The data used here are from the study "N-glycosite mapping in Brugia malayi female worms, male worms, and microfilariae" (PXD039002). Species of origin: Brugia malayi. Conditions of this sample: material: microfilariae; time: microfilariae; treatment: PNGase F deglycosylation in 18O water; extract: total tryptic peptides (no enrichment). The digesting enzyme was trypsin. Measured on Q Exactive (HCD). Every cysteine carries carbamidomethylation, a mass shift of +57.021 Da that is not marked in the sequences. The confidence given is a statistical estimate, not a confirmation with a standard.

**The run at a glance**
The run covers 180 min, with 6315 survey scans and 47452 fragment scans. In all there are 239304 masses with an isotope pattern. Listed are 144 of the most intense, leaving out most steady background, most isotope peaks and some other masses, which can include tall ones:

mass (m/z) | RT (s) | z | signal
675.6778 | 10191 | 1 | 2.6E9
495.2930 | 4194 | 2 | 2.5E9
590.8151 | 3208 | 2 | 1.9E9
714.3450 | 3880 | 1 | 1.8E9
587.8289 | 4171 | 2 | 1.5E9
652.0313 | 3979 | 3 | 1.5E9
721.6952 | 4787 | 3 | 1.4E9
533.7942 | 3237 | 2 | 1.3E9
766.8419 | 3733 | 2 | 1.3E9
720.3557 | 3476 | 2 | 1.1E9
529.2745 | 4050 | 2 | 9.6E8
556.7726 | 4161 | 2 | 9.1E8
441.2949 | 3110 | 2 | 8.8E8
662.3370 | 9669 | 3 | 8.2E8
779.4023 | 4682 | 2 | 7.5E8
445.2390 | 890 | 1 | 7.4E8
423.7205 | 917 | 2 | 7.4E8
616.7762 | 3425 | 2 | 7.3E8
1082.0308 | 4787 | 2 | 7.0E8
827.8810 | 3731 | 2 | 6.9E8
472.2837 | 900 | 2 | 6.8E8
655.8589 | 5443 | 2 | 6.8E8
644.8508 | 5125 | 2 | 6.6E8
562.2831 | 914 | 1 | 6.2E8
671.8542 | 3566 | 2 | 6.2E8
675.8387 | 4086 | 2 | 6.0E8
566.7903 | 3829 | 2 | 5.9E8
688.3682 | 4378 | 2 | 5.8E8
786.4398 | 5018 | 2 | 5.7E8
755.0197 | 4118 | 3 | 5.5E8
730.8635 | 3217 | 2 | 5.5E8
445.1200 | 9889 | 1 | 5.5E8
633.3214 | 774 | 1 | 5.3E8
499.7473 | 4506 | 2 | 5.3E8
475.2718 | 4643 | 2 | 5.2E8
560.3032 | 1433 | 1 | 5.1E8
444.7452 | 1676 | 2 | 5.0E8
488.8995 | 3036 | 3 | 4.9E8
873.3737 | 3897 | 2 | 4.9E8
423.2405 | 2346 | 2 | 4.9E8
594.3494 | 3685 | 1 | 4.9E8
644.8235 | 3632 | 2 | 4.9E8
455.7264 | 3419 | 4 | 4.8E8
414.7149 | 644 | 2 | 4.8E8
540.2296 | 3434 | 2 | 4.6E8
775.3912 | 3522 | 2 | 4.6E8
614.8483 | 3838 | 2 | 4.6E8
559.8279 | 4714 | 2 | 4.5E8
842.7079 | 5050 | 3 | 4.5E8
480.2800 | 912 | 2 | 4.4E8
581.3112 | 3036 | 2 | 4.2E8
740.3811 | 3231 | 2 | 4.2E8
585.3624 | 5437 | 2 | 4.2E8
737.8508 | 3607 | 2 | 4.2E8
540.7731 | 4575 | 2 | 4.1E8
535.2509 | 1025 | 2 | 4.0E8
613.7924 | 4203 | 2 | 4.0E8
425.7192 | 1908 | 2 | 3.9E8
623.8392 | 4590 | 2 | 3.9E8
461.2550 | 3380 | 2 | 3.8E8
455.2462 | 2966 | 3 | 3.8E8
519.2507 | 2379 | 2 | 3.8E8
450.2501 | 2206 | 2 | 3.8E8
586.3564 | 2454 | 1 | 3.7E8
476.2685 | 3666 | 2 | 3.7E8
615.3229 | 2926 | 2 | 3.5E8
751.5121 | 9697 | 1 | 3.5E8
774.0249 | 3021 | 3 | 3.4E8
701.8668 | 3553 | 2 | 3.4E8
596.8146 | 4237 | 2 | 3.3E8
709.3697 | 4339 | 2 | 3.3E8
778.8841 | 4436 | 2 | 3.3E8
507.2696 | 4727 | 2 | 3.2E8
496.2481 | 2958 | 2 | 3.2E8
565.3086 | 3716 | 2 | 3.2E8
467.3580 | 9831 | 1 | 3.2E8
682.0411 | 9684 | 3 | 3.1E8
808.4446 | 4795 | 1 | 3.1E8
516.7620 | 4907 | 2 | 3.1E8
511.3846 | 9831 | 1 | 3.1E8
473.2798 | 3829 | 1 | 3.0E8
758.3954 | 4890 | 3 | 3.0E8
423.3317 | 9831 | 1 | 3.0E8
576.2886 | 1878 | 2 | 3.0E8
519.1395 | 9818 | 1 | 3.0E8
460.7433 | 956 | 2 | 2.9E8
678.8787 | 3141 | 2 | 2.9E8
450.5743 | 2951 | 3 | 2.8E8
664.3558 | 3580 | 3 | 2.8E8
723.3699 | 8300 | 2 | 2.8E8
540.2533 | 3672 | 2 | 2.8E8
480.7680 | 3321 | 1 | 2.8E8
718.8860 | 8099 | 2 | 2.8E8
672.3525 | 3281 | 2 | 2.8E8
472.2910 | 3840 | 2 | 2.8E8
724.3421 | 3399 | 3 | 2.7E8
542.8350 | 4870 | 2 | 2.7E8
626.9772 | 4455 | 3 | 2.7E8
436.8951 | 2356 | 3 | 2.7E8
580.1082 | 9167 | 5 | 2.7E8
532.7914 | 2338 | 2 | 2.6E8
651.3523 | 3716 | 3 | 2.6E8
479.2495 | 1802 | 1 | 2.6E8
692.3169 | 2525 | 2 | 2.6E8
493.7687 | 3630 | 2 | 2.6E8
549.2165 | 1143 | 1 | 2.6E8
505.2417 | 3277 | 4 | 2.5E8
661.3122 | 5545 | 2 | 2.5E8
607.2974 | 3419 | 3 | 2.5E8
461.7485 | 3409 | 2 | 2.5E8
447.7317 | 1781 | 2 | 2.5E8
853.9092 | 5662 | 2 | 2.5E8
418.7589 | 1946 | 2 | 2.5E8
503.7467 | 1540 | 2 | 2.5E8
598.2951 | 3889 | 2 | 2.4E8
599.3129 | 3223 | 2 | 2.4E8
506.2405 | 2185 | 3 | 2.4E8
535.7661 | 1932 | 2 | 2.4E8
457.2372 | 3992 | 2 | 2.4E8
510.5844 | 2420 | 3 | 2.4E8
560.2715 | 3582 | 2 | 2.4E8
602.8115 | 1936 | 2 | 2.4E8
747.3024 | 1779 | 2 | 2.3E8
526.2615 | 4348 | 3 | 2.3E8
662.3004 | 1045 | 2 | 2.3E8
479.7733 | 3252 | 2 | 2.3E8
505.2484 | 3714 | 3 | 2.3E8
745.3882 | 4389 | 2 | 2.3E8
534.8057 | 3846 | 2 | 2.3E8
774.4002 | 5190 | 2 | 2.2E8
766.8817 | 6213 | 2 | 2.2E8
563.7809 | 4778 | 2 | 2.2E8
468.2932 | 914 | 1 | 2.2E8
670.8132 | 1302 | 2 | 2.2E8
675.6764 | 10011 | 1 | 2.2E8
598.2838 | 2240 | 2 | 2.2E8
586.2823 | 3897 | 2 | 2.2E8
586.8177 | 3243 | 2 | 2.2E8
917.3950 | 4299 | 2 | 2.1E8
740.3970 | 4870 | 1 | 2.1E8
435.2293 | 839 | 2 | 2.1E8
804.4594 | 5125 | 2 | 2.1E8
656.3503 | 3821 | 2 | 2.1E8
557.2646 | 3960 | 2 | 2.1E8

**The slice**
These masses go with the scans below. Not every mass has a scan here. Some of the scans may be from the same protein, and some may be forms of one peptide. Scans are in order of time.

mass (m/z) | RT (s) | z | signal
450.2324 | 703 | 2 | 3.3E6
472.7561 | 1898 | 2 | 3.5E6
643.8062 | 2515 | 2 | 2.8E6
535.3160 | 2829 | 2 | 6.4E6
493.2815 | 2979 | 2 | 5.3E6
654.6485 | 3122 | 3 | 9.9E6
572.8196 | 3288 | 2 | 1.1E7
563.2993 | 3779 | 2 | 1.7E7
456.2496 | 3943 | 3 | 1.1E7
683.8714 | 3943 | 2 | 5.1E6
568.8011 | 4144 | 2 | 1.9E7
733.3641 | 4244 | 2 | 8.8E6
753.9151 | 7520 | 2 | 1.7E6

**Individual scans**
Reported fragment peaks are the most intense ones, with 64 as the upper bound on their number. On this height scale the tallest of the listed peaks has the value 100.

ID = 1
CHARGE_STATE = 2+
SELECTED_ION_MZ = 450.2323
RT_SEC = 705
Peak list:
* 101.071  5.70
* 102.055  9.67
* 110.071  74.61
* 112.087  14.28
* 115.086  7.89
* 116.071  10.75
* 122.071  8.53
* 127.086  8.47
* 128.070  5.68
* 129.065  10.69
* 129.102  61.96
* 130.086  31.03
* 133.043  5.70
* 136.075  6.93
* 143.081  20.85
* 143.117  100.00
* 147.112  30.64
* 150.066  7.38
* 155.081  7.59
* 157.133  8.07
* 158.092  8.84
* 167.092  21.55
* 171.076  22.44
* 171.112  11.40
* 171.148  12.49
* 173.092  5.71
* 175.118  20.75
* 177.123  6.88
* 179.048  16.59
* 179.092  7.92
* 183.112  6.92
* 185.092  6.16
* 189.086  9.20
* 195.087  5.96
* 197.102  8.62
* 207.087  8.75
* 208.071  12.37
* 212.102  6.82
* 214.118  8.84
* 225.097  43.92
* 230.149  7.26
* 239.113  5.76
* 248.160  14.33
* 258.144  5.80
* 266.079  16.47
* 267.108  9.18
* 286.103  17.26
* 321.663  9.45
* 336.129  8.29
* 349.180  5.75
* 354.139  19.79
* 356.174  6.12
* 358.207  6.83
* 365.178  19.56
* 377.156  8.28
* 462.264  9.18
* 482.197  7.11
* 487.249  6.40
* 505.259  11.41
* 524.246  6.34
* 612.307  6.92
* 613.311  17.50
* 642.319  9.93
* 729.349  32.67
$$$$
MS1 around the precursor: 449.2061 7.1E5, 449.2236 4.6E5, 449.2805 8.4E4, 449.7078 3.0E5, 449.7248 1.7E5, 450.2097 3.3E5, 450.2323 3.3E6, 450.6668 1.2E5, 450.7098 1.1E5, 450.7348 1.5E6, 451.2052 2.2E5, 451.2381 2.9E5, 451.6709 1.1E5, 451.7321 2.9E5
ID: GISHEQTK
Confidence in the match: 99%
Alternatives: none
Fragment assignments: 101.071 = imm. Q; 102.055 = imm. E; 110.071 = imm. H; 129.102 = y1-18; 130.086 = y1-17; 143.117 = a2; 147.112 = y1; 171.112 = b2; 197.102 = internal SH-28; 207.087 = internal SH-18; 225.097 = internal SH; 230.149 = a3; 239.113 = internal HE-28; 248.160 = y2; 258.144 = b3; 267.108 = internal HE; 321.663 = y5(2+); 336.129 = internal SHE-18; 354.139 = internal SHE; 356.174 = y6-18(2+); 358.207 = y3-18; 365.178 = y6(2+); 482.197 = internal SHEQ; 487.249 = y4-18; 505.259 = y4; 524.246 = b5; 642.319 = y5; 729.349 = y6

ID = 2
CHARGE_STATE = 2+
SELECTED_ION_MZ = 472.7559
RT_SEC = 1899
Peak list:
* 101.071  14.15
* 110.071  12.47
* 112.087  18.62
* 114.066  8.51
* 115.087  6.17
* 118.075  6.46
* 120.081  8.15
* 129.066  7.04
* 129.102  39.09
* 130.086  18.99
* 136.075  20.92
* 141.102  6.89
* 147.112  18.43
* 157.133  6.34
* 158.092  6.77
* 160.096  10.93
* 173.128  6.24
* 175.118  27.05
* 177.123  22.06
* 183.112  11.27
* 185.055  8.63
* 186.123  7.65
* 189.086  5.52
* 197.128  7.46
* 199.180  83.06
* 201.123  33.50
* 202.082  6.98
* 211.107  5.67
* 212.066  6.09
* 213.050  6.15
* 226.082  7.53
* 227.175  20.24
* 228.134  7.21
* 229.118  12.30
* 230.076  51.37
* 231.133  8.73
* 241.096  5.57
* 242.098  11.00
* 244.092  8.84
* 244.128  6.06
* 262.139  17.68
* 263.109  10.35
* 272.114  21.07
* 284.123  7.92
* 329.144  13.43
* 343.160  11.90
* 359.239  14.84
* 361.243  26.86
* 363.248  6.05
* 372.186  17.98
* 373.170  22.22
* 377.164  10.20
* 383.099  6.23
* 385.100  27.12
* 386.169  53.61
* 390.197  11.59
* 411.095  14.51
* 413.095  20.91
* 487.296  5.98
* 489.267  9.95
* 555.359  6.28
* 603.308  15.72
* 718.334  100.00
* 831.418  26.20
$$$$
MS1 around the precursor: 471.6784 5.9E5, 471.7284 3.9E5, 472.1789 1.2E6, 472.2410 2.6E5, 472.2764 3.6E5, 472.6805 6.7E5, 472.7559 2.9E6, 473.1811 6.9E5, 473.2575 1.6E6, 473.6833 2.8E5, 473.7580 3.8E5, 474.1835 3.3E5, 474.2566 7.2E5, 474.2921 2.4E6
ID: LLDNVQDK
Confidence in the match: 99%
Alternatives: none
Fragment assignments: 101.071 = imm. Q; 129.102 = y1-18; 130.086 = y1-17; 147.112 = y1; 199.180 = a2; 227.175 = b2; 244.128 = y2-18; 262.139 = y2; 329.144 = internal DNV; 343.160 = internal LDN; 372.186 = y3-18; 373.170 = y3-17; 390.197 = y3; 489.267 = y4; 603.308 = y5; 718.334 = y6; 831.418 = y7

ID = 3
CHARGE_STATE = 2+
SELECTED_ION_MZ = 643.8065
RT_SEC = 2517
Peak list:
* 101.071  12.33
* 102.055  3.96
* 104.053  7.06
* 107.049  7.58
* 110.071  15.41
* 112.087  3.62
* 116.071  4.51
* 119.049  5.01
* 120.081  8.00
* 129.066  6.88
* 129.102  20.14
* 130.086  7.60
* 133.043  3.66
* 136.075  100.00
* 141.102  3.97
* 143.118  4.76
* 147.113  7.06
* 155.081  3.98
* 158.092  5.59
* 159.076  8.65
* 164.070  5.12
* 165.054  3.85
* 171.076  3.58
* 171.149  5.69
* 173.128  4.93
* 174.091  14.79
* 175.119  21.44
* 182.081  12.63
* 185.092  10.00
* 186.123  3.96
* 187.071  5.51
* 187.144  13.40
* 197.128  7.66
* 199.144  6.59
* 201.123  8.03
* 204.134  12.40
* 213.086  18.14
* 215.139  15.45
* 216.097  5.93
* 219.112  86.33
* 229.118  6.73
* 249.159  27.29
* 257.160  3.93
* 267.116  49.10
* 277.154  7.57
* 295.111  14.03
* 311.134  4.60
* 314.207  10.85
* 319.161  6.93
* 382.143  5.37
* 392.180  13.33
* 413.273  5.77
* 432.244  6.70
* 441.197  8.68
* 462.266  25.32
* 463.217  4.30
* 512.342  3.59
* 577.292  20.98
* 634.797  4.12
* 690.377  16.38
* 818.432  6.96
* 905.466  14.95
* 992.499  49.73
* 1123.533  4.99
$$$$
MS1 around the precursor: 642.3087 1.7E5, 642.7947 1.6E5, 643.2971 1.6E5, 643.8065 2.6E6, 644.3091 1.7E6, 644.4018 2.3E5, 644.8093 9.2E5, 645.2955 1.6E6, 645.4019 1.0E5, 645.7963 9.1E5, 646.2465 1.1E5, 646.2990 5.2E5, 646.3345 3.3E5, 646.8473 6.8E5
ID: YMSSQLDSTVR
Confidence in the match: 99%
Alternatives: none
Fragment assignments: 101.071 = imm. Q; 104.053 = imm. M; 112.087 = imm. R-17; 136.075 = imm. Y; 158.092 = y1-17; 173.128 = internal TV-28; 175.119 = y1; 201.123 = internal TV; 216.097 = internal SQ; 229.118 = internal LD; 257.160 = y2-17; 267.116 = a2; 295.111 = b2; 382.143 = b3; 462.266 = y4; 577.292 = y5; 634.797 = parent-18(2+); 690.377 = y6; 818.432 = y7; 905.466 = y8; 992.499 = y9; 1123.533 = y10

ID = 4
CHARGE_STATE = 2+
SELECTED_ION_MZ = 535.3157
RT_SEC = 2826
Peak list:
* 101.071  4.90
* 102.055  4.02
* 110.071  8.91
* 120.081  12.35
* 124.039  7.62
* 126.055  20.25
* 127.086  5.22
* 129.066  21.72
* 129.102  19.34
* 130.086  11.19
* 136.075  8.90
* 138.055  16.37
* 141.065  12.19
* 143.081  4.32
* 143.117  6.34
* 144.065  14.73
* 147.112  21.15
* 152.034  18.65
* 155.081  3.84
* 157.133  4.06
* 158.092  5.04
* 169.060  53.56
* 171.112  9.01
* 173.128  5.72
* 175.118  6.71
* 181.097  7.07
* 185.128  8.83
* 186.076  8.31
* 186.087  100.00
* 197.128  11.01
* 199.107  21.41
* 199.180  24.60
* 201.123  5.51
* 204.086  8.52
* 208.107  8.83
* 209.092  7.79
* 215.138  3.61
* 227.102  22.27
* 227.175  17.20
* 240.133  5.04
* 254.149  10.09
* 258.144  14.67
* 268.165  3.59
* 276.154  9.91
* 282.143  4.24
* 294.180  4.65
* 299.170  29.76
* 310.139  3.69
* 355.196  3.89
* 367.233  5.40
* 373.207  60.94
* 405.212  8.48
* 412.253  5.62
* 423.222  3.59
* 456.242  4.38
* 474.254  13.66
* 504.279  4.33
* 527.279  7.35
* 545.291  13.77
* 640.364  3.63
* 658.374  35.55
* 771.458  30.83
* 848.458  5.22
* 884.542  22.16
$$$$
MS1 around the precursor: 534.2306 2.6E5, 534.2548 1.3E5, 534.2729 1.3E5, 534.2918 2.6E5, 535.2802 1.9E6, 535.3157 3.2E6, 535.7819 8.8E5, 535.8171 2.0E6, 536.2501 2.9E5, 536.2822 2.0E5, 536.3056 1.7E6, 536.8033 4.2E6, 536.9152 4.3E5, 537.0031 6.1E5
ID: GQLIIATPEK
Confidence in the match: 99%
Alternatives: none
Fragment assignments: 101.071 = imm. Q; 102.055 = imm. E; 129.102 = y1-18; 130.086 = y1-17; 147.112 = y1; 157.133 = internal IA-28; 158.092 = a2; 169.060 = b2-17; 171.112 = internal TP-28; 181.097 = internal TP-18; 185.128 = internal IA; 186.087 = b2; 199.107 = internal TP; 199.180 = internal LI-28; 209.092 = internal PE-18; 227.102 = internal PE; 227.175 = internal LI; 258.144 = y2-18; 276.154 = y2; 282.143 = b3-17; 299.170 = b3; 355.196 = y3-18; 373.207 = y3; 412.253 = b4; 456.242 = y4-18; 474.254 = y4; 527.279 = y5-18; 545.291 = y5; 640.364 = y6-18; 658.374 = y6; 771.458 = y7; 884.542 = y8

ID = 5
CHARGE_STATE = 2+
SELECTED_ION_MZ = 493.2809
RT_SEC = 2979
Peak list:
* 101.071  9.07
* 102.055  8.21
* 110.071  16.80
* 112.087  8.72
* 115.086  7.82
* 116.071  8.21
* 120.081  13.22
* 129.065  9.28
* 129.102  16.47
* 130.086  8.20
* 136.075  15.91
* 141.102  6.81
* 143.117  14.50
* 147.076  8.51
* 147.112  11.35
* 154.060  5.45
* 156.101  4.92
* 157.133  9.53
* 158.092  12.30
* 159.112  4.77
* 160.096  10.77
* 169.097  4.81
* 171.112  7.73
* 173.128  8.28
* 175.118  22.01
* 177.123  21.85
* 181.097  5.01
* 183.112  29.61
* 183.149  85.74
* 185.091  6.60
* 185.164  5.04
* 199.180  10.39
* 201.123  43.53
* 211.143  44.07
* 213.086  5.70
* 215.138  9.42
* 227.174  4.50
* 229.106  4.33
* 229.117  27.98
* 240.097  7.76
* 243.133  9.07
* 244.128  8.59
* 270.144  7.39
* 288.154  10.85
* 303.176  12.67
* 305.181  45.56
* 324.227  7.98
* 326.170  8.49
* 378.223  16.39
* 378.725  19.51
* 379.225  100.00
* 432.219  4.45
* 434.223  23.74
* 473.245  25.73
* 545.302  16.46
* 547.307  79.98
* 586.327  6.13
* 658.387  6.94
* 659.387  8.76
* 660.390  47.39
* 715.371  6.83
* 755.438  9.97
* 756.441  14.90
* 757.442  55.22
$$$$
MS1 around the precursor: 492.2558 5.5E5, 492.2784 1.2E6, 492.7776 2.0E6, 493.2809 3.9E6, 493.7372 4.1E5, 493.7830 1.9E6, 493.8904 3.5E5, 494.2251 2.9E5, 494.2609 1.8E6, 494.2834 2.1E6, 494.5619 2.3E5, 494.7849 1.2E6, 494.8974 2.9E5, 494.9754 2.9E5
ID: LDPLLEQR picked at isotope +2
Confidence in the match: 99%
Alternatives: none
Fragment assignments: 101.071 = imm. Q; 102.055 = imm. E; 112.087 = imm. R-17; 158.092 = y1-17; 175.118 = y1; 201.123 = a2; 229.117 = b2; 303.176 = y2; 326.170 = b3; 378.223 = y6(2+); 378.725 = y6(2+)+i; 379.225 = y6(2+)+2i; 432.219 = y3; 545.302 = y4; 658.387 = y5; 659.387 = y5+i; 660.390 = y5+2i; 755.438 = y6; 756.441 = y6+i; 757.442 = y6+2i

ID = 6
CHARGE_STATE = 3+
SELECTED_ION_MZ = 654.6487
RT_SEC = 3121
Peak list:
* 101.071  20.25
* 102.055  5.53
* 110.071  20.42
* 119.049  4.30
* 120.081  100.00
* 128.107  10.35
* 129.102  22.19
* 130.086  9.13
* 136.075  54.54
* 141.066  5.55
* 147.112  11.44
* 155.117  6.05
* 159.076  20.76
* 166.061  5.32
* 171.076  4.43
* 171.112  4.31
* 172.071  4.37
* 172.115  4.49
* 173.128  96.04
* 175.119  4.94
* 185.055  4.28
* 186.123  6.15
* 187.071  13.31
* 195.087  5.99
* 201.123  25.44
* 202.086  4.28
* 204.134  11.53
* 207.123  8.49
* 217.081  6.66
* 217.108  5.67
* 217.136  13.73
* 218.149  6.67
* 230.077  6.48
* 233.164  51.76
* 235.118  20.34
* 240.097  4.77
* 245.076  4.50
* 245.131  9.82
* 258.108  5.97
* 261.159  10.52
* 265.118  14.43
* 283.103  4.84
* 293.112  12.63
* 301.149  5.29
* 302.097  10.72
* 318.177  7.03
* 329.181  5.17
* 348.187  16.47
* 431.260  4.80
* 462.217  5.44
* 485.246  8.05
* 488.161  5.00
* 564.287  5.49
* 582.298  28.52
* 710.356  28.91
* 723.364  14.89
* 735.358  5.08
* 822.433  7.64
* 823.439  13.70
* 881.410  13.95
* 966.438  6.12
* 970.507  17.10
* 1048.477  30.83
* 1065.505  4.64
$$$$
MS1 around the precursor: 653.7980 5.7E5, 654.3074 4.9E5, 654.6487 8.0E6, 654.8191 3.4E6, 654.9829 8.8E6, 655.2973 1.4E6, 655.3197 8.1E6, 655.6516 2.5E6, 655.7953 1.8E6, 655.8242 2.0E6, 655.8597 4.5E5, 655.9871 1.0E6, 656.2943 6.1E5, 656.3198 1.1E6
ID: TVYEGNDNVFIGAPHGSGK
Confidence in the match: 99%
Alternatives: none
Fragment assignments: 102.055 = imm. E; 110.071 = imm. H; 120.081 = imm. F; 129.102 = y1-18; 130.086 = y1-17; 136.075 = imm. Y; 147.112 = y1; 171.112 = internal IG; 172.071 = internal GN; 173.128 = a2; 186.123 = y2-18; 195.087 = internal HG; 201.123 = b2; 204.134 = y2; 207.123 = internal PH-28; 230.077 = internal ND; 233.164 = internal FI-28; 235.118 = internal PH; 261.159 = internal FI; 265.118 = internal YE-28; 293.112 = internal YE; 348.187 = y4; 485.246 = y5; 564.287 = y6-18; 582.298 = y6; 710.356 = y8; 735.358 = y15(2+); 823.439 = y9; 881.410 = y17(2+); 970.507 = y10
Probably mixed in: DADDAVYELNGK, charge 2, m/z 655.29; its peaks: 187.071 = b2; 302.097 = b3; 318.177 = y3; 431.260 = y4; 488.161 = b5; 723.364 = y6; 822.433 = y7

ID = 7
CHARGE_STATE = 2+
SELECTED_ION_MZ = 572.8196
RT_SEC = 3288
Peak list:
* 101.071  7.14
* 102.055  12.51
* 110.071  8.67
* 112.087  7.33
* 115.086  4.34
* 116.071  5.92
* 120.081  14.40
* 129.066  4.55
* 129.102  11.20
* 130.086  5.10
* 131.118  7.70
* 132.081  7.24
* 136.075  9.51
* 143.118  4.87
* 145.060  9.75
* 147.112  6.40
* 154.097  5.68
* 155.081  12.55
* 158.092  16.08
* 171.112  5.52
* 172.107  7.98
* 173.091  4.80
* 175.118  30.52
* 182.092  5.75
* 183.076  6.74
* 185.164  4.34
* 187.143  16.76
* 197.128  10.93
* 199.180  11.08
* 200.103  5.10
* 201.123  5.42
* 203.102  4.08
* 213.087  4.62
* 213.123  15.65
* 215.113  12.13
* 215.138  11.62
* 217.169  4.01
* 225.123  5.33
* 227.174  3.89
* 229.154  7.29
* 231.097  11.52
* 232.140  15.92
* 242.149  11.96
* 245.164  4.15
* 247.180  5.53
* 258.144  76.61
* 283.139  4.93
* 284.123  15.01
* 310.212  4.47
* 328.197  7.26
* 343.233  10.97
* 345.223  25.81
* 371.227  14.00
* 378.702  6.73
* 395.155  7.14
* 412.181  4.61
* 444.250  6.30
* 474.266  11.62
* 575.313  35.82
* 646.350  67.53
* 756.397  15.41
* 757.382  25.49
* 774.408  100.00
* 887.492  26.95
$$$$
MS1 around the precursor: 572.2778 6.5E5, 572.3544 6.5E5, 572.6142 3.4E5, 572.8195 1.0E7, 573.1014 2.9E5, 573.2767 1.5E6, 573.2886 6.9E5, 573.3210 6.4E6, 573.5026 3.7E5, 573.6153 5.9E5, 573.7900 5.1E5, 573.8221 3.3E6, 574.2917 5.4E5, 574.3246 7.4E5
ID: SGLIQATELGR
Confidence in the match: 99%
Alternatives: none
Fragment assignments: 101.071 = imm. Q; 102.055 = imm. E; 112.087 = imm. R-17; 143.118 = internal GL-28; 145.060 = b2; 155.081 = internal AT-18; 158.092 = y1-17; 171.112 = internal GL; 172.107 = internal QA-28; 173.091 = internal AT; 175.118 = y1; 199.180 = internal LI-28; 200.103 = internal QA; 203.102 = internal TE-28; 213.087 = internal TE-18; 215.113 = y2-17; 227.174 = internal LI; 231.097 = internal TE; 232.140 = y2; 242.149 = internal IQ; 258.144 = b3; 328.197 = y3-17; 343.233 = a4; 345.223 = y3; 371.227 = b4; 378.702 = y7-18(2+); 444.250 = y8(2+); 474.266 = y4; 575.313 = y5; 646.350 = y6; 756.397 = y7-18; 757.382 = y7-17; 774.408 = y7; 887.492 = y8

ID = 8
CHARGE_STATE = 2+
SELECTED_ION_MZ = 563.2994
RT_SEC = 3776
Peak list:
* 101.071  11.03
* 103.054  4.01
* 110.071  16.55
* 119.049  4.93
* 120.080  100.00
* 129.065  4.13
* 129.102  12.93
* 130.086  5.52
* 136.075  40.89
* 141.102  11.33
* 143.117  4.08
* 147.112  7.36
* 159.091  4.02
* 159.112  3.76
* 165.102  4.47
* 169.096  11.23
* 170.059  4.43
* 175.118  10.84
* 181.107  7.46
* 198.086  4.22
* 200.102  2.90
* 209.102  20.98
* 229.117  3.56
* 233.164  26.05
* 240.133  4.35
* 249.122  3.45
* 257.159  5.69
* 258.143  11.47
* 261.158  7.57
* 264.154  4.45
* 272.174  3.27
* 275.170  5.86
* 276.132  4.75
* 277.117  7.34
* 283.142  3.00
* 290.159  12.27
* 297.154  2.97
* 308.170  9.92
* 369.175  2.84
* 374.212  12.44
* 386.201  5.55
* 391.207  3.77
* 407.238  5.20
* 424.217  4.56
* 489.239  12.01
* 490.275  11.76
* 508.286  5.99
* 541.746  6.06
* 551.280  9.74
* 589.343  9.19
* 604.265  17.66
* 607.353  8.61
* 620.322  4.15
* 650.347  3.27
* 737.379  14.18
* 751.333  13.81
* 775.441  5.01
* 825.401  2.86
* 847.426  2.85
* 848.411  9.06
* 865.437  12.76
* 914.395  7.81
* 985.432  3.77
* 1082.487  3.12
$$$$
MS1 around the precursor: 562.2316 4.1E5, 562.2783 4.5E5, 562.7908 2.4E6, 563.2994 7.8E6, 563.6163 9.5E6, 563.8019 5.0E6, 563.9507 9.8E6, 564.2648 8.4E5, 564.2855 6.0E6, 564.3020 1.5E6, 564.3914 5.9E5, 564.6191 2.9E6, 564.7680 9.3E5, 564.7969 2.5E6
ID: LFQSVFEQK
Confidence in the match: 99%
Alternatives: none
Fragment assignments: 101.071 = imm. Q; 120.080 = imm. F; 129.102 = y1-18; 130.086 = y1-17; 147.112 = y1; 233.164 = a2; 257.159 = y2-18; 258.143 = y2-17; 261.158 = b2; 275.170 = y2; 386.201 = y3-18; 424.217 = y7-18(2+); 551.280 = y4; 650.347 = y5; 737.379 = y6; 847.426 = y7-18; 848.411 = y7-17; 865.437 = y7

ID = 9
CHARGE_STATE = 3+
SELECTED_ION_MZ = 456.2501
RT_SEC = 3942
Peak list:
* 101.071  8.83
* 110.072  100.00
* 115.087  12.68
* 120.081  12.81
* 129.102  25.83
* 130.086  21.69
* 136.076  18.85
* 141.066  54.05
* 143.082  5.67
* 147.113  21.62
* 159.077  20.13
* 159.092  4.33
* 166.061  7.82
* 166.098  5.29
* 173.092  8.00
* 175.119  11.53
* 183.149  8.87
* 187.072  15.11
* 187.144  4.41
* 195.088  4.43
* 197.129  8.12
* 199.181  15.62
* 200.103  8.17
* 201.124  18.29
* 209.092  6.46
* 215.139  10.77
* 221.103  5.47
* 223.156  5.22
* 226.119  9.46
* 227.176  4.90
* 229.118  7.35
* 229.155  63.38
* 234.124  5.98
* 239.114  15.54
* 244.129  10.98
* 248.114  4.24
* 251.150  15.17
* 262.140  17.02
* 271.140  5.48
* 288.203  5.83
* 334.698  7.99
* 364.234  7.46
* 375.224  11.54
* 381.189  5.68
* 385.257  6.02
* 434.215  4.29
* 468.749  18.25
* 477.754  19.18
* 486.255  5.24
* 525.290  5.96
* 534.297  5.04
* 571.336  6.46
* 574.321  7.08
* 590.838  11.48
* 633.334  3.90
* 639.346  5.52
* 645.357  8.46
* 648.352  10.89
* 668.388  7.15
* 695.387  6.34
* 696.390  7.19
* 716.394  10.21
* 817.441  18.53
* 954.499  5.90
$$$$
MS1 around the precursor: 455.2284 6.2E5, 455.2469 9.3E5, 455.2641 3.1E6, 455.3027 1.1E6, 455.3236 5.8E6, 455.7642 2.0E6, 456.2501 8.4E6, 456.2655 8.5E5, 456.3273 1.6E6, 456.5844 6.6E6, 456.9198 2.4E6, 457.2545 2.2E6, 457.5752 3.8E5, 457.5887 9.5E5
ID: ADLIHTAAAQLDK
Confidence in the match: 99%
Alternatives: none
Fragment assignments: 101.071 = imm. Q; 110.072 = imm. H; 115.087 = internal AA-28; 129.102 = y1-18; 130.086 = y1-17; 143.082 = internal AA; 147.113 = y1; 159.077 = a2; 173.092 = internal TA; 187.072 = b2; 199.181 = internal LI-28; 200.103 = internal AQ; 201.124 = internal DL-28; 221.103 = internal HT-18; 223.156 = internal IH-28; 227.176 = internal LI; 229.118 = internal DL; 239.114 = internal HT; 244.129 = y2-18; 251.150 = internal IH; 262.140 = y2; 271.140 = internal AAQ; 364.234 = internal LIH; 375.224 = y3; 381.189 = internal HTAA; 468.749 = y9-18(2+); 477.754 = y9(2+); 486.255 = y4-17; 525.290 = y10-18(2+); 534.297 = y10(2+); 574.321 = y5; 590.838 = y11(2+); 633.334 = b6-18; 639.346 = y12-18(2+); 645.357 = y6; 648.352 = y12(2+); 716.394 = y7; 817.441 = y8; 954.499 = y9

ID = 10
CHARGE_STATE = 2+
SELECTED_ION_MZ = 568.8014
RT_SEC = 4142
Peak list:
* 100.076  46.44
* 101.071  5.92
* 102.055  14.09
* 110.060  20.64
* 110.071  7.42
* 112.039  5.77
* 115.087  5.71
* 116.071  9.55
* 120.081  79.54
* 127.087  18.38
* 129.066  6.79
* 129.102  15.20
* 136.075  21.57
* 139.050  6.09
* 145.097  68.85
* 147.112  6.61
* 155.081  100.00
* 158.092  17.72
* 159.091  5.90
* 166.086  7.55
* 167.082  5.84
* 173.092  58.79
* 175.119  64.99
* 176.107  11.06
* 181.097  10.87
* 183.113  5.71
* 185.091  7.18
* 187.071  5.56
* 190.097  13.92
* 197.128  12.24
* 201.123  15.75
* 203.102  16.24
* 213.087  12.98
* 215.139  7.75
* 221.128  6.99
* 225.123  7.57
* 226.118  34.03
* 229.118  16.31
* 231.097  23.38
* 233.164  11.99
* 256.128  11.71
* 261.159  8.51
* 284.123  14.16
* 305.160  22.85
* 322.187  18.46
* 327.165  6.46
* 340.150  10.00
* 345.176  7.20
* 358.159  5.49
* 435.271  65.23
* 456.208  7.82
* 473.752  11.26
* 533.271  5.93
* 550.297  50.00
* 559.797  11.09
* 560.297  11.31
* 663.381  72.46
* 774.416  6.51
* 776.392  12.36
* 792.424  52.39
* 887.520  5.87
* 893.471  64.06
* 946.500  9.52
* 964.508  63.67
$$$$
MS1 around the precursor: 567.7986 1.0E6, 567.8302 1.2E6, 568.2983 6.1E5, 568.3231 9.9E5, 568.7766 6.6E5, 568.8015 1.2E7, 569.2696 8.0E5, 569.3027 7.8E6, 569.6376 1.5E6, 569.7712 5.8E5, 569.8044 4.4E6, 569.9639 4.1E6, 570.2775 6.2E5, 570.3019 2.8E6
ID: ATATEIDLFR
Confidence in the match: 99%
Alternatives: none
Fragment assignments: 102.055 = imm. E; 120.081 = imm. F; 145.097 = a2; 155.081 = b2-18; 158.092 = y1-17; 173.092 = b2; 175.119 = y1; 201.123 = internal ID-28; 203.102 = internal TE-28; 213.087 = internal TE-18; 226.118 = b3-18; 229.118 = internal ID; 231.097 = internal TE; 233.164 = internal LF-28; 261.159 = internal LF; 305.160 = y2-17; 322.187 = y2; 327.165 = b4-18; 340.150 = internal EID-18; 345.176 = b4; 358.159 = internal EID; 435.271 = y3; 456.208 = b5-18; 473.752 = y8-18(2+); 533.271 = y4-17; 550.297 = y4; 559.797 = parent-18(2+); 560.297 = parent-18(2+)+i; 663.381 = y5; 774.416 = y6-18; 792.424 = y6; 893.471 = y7; 946.500 = y8-18; 964.508 = y8

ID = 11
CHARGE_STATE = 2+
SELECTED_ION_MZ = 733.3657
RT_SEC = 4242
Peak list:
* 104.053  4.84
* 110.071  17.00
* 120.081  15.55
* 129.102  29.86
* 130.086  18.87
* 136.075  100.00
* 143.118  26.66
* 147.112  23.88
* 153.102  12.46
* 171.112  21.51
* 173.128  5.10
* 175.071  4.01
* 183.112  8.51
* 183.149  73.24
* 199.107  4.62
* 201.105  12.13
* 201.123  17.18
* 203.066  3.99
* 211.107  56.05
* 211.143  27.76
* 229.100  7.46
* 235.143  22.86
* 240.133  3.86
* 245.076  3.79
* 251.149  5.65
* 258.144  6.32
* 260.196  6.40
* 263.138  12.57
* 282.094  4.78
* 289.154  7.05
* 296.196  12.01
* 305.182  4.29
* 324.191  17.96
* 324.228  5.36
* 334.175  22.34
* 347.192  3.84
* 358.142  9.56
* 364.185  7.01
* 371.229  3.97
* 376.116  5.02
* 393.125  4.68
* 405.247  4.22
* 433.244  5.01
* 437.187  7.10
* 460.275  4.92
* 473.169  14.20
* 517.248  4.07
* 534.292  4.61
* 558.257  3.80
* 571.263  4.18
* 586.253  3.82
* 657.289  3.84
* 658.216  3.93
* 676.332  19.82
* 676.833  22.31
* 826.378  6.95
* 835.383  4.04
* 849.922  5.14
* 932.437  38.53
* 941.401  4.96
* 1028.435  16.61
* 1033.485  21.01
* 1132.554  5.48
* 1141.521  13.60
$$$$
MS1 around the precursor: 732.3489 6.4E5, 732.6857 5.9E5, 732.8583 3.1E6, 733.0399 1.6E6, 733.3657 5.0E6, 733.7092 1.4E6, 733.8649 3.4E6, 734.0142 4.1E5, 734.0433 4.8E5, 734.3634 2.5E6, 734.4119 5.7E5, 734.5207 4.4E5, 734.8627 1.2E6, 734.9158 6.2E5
ID: AVYVTPMEDLAEK
Confidence in the match: 99%
Alternatives: none
Fragment assignments: 104.053 = imm. M; 129.102 = y1-18; 130.086 = y1-17; 136.075 = imm. Y; 143.118 = a2; 147.112 = y1; 153.102 = b2-18; 171.112 = b2; 258.144 = y2-18; 334.175 = b3; 347.192 = y3; 358.142 = internal PME; 364.185 = internal YVT; 376.116 = internal MED; 405.247 = a4; 433.244 = b4; 460.275 = y4; 473.169 = internal PMED; 517.248 = y9(2+); 534.292 = b5; 586.253 = internal PMEDL; 657.289 = internal PMEDLA; 835.383 = y7; 932.437 = y8; 1033.485 = y9; 1132.554 = y10

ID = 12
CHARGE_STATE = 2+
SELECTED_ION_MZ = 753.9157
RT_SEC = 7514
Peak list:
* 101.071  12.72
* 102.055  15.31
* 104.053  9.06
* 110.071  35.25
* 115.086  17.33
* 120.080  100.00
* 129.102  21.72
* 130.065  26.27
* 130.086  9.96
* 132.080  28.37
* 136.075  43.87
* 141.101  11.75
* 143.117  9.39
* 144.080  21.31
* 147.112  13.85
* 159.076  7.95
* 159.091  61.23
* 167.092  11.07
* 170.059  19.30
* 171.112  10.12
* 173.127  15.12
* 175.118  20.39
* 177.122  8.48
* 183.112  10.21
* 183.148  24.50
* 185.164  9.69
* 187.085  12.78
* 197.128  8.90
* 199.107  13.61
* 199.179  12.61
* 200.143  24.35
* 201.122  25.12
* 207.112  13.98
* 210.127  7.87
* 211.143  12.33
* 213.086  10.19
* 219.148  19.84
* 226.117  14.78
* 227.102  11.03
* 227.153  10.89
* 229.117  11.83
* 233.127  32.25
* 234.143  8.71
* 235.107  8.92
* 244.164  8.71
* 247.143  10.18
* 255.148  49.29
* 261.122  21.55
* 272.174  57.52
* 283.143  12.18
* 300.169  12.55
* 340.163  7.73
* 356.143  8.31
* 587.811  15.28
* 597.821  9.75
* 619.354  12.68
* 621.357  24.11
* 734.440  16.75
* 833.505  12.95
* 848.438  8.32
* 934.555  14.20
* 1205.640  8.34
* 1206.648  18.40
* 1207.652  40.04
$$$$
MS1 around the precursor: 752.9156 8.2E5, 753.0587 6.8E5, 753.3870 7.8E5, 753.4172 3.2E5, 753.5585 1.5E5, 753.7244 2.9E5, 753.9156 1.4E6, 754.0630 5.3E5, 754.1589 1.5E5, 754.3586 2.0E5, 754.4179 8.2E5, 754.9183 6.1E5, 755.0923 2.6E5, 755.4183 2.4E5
ID: WLGSETVLPISFR picked at isotope +2
Confidence in the match: 30%
Alternatives: none
Fragment assignments: 102.055 = imm. E; 120.080 = imm. F; 159.091 = imm. W; 175.118 = y1; 272.174 = a2; 300.169 = b2; 619.354 = y5; 1205.640 = y11; 1206.648 = y11+i; 1207.652 = y11+2i

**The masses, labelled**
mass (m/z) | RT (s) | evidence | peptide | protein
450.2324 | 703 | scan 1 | GISHEQTK | Bma-snrp-200
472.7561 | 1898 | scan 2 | LLDNVQDK | Bma-snrp-200
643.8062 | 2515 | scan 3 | YMSSQLDSTVR | Bma-snrp-200
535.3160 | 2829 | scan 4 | GQLIIATPEK | Bma-snrp-200
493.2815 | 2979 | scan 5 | LDPLLEQR picked at isotope +2 | Bma-snrp-200
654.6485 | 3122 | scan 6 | TVYEGNDNVFIGAPHGSGK | Bma-snrp-200
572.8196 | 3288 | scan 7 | SGLIQATELGR | Bma-snrp-200
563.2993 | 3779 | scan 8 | LFQSVFEQK | Bma-snrp-200
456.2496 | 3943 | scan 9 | ADLIHTAAAQLDK | Bma-snrp-200
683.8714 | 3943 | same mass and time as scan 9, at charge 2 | ADLIHTAAAQLDK | Bma-snrp-200
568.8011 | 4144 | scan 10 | ATATEIDLFR | Bma-snrp-200
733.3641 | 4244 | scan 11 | AVYVTPMEDLAEK | Bma-snrp-200
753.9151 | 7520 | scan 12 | WLGSETVLPISFR picked at isotope +2 (only a guess) | Bma-snrp-200, if the peptide is right

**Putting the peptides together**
- Scans 1, 2, 3, 4, 5, 6, 7, 8, 9, 10 and 11: 11 peptides of U5 small nuclear ribonucleoprotein 200 kDa helicase (Bma-snrp-200, A0A0H5S2Y0). These scans cover residues 945-960, 962-974, 984-994, 1015-1024, 1324-1332, 1347-1365, 1385-1397, 1431-1440, 1485-1495 and 1614-1621 of its 2158 residues. Scan 12 may belong here too.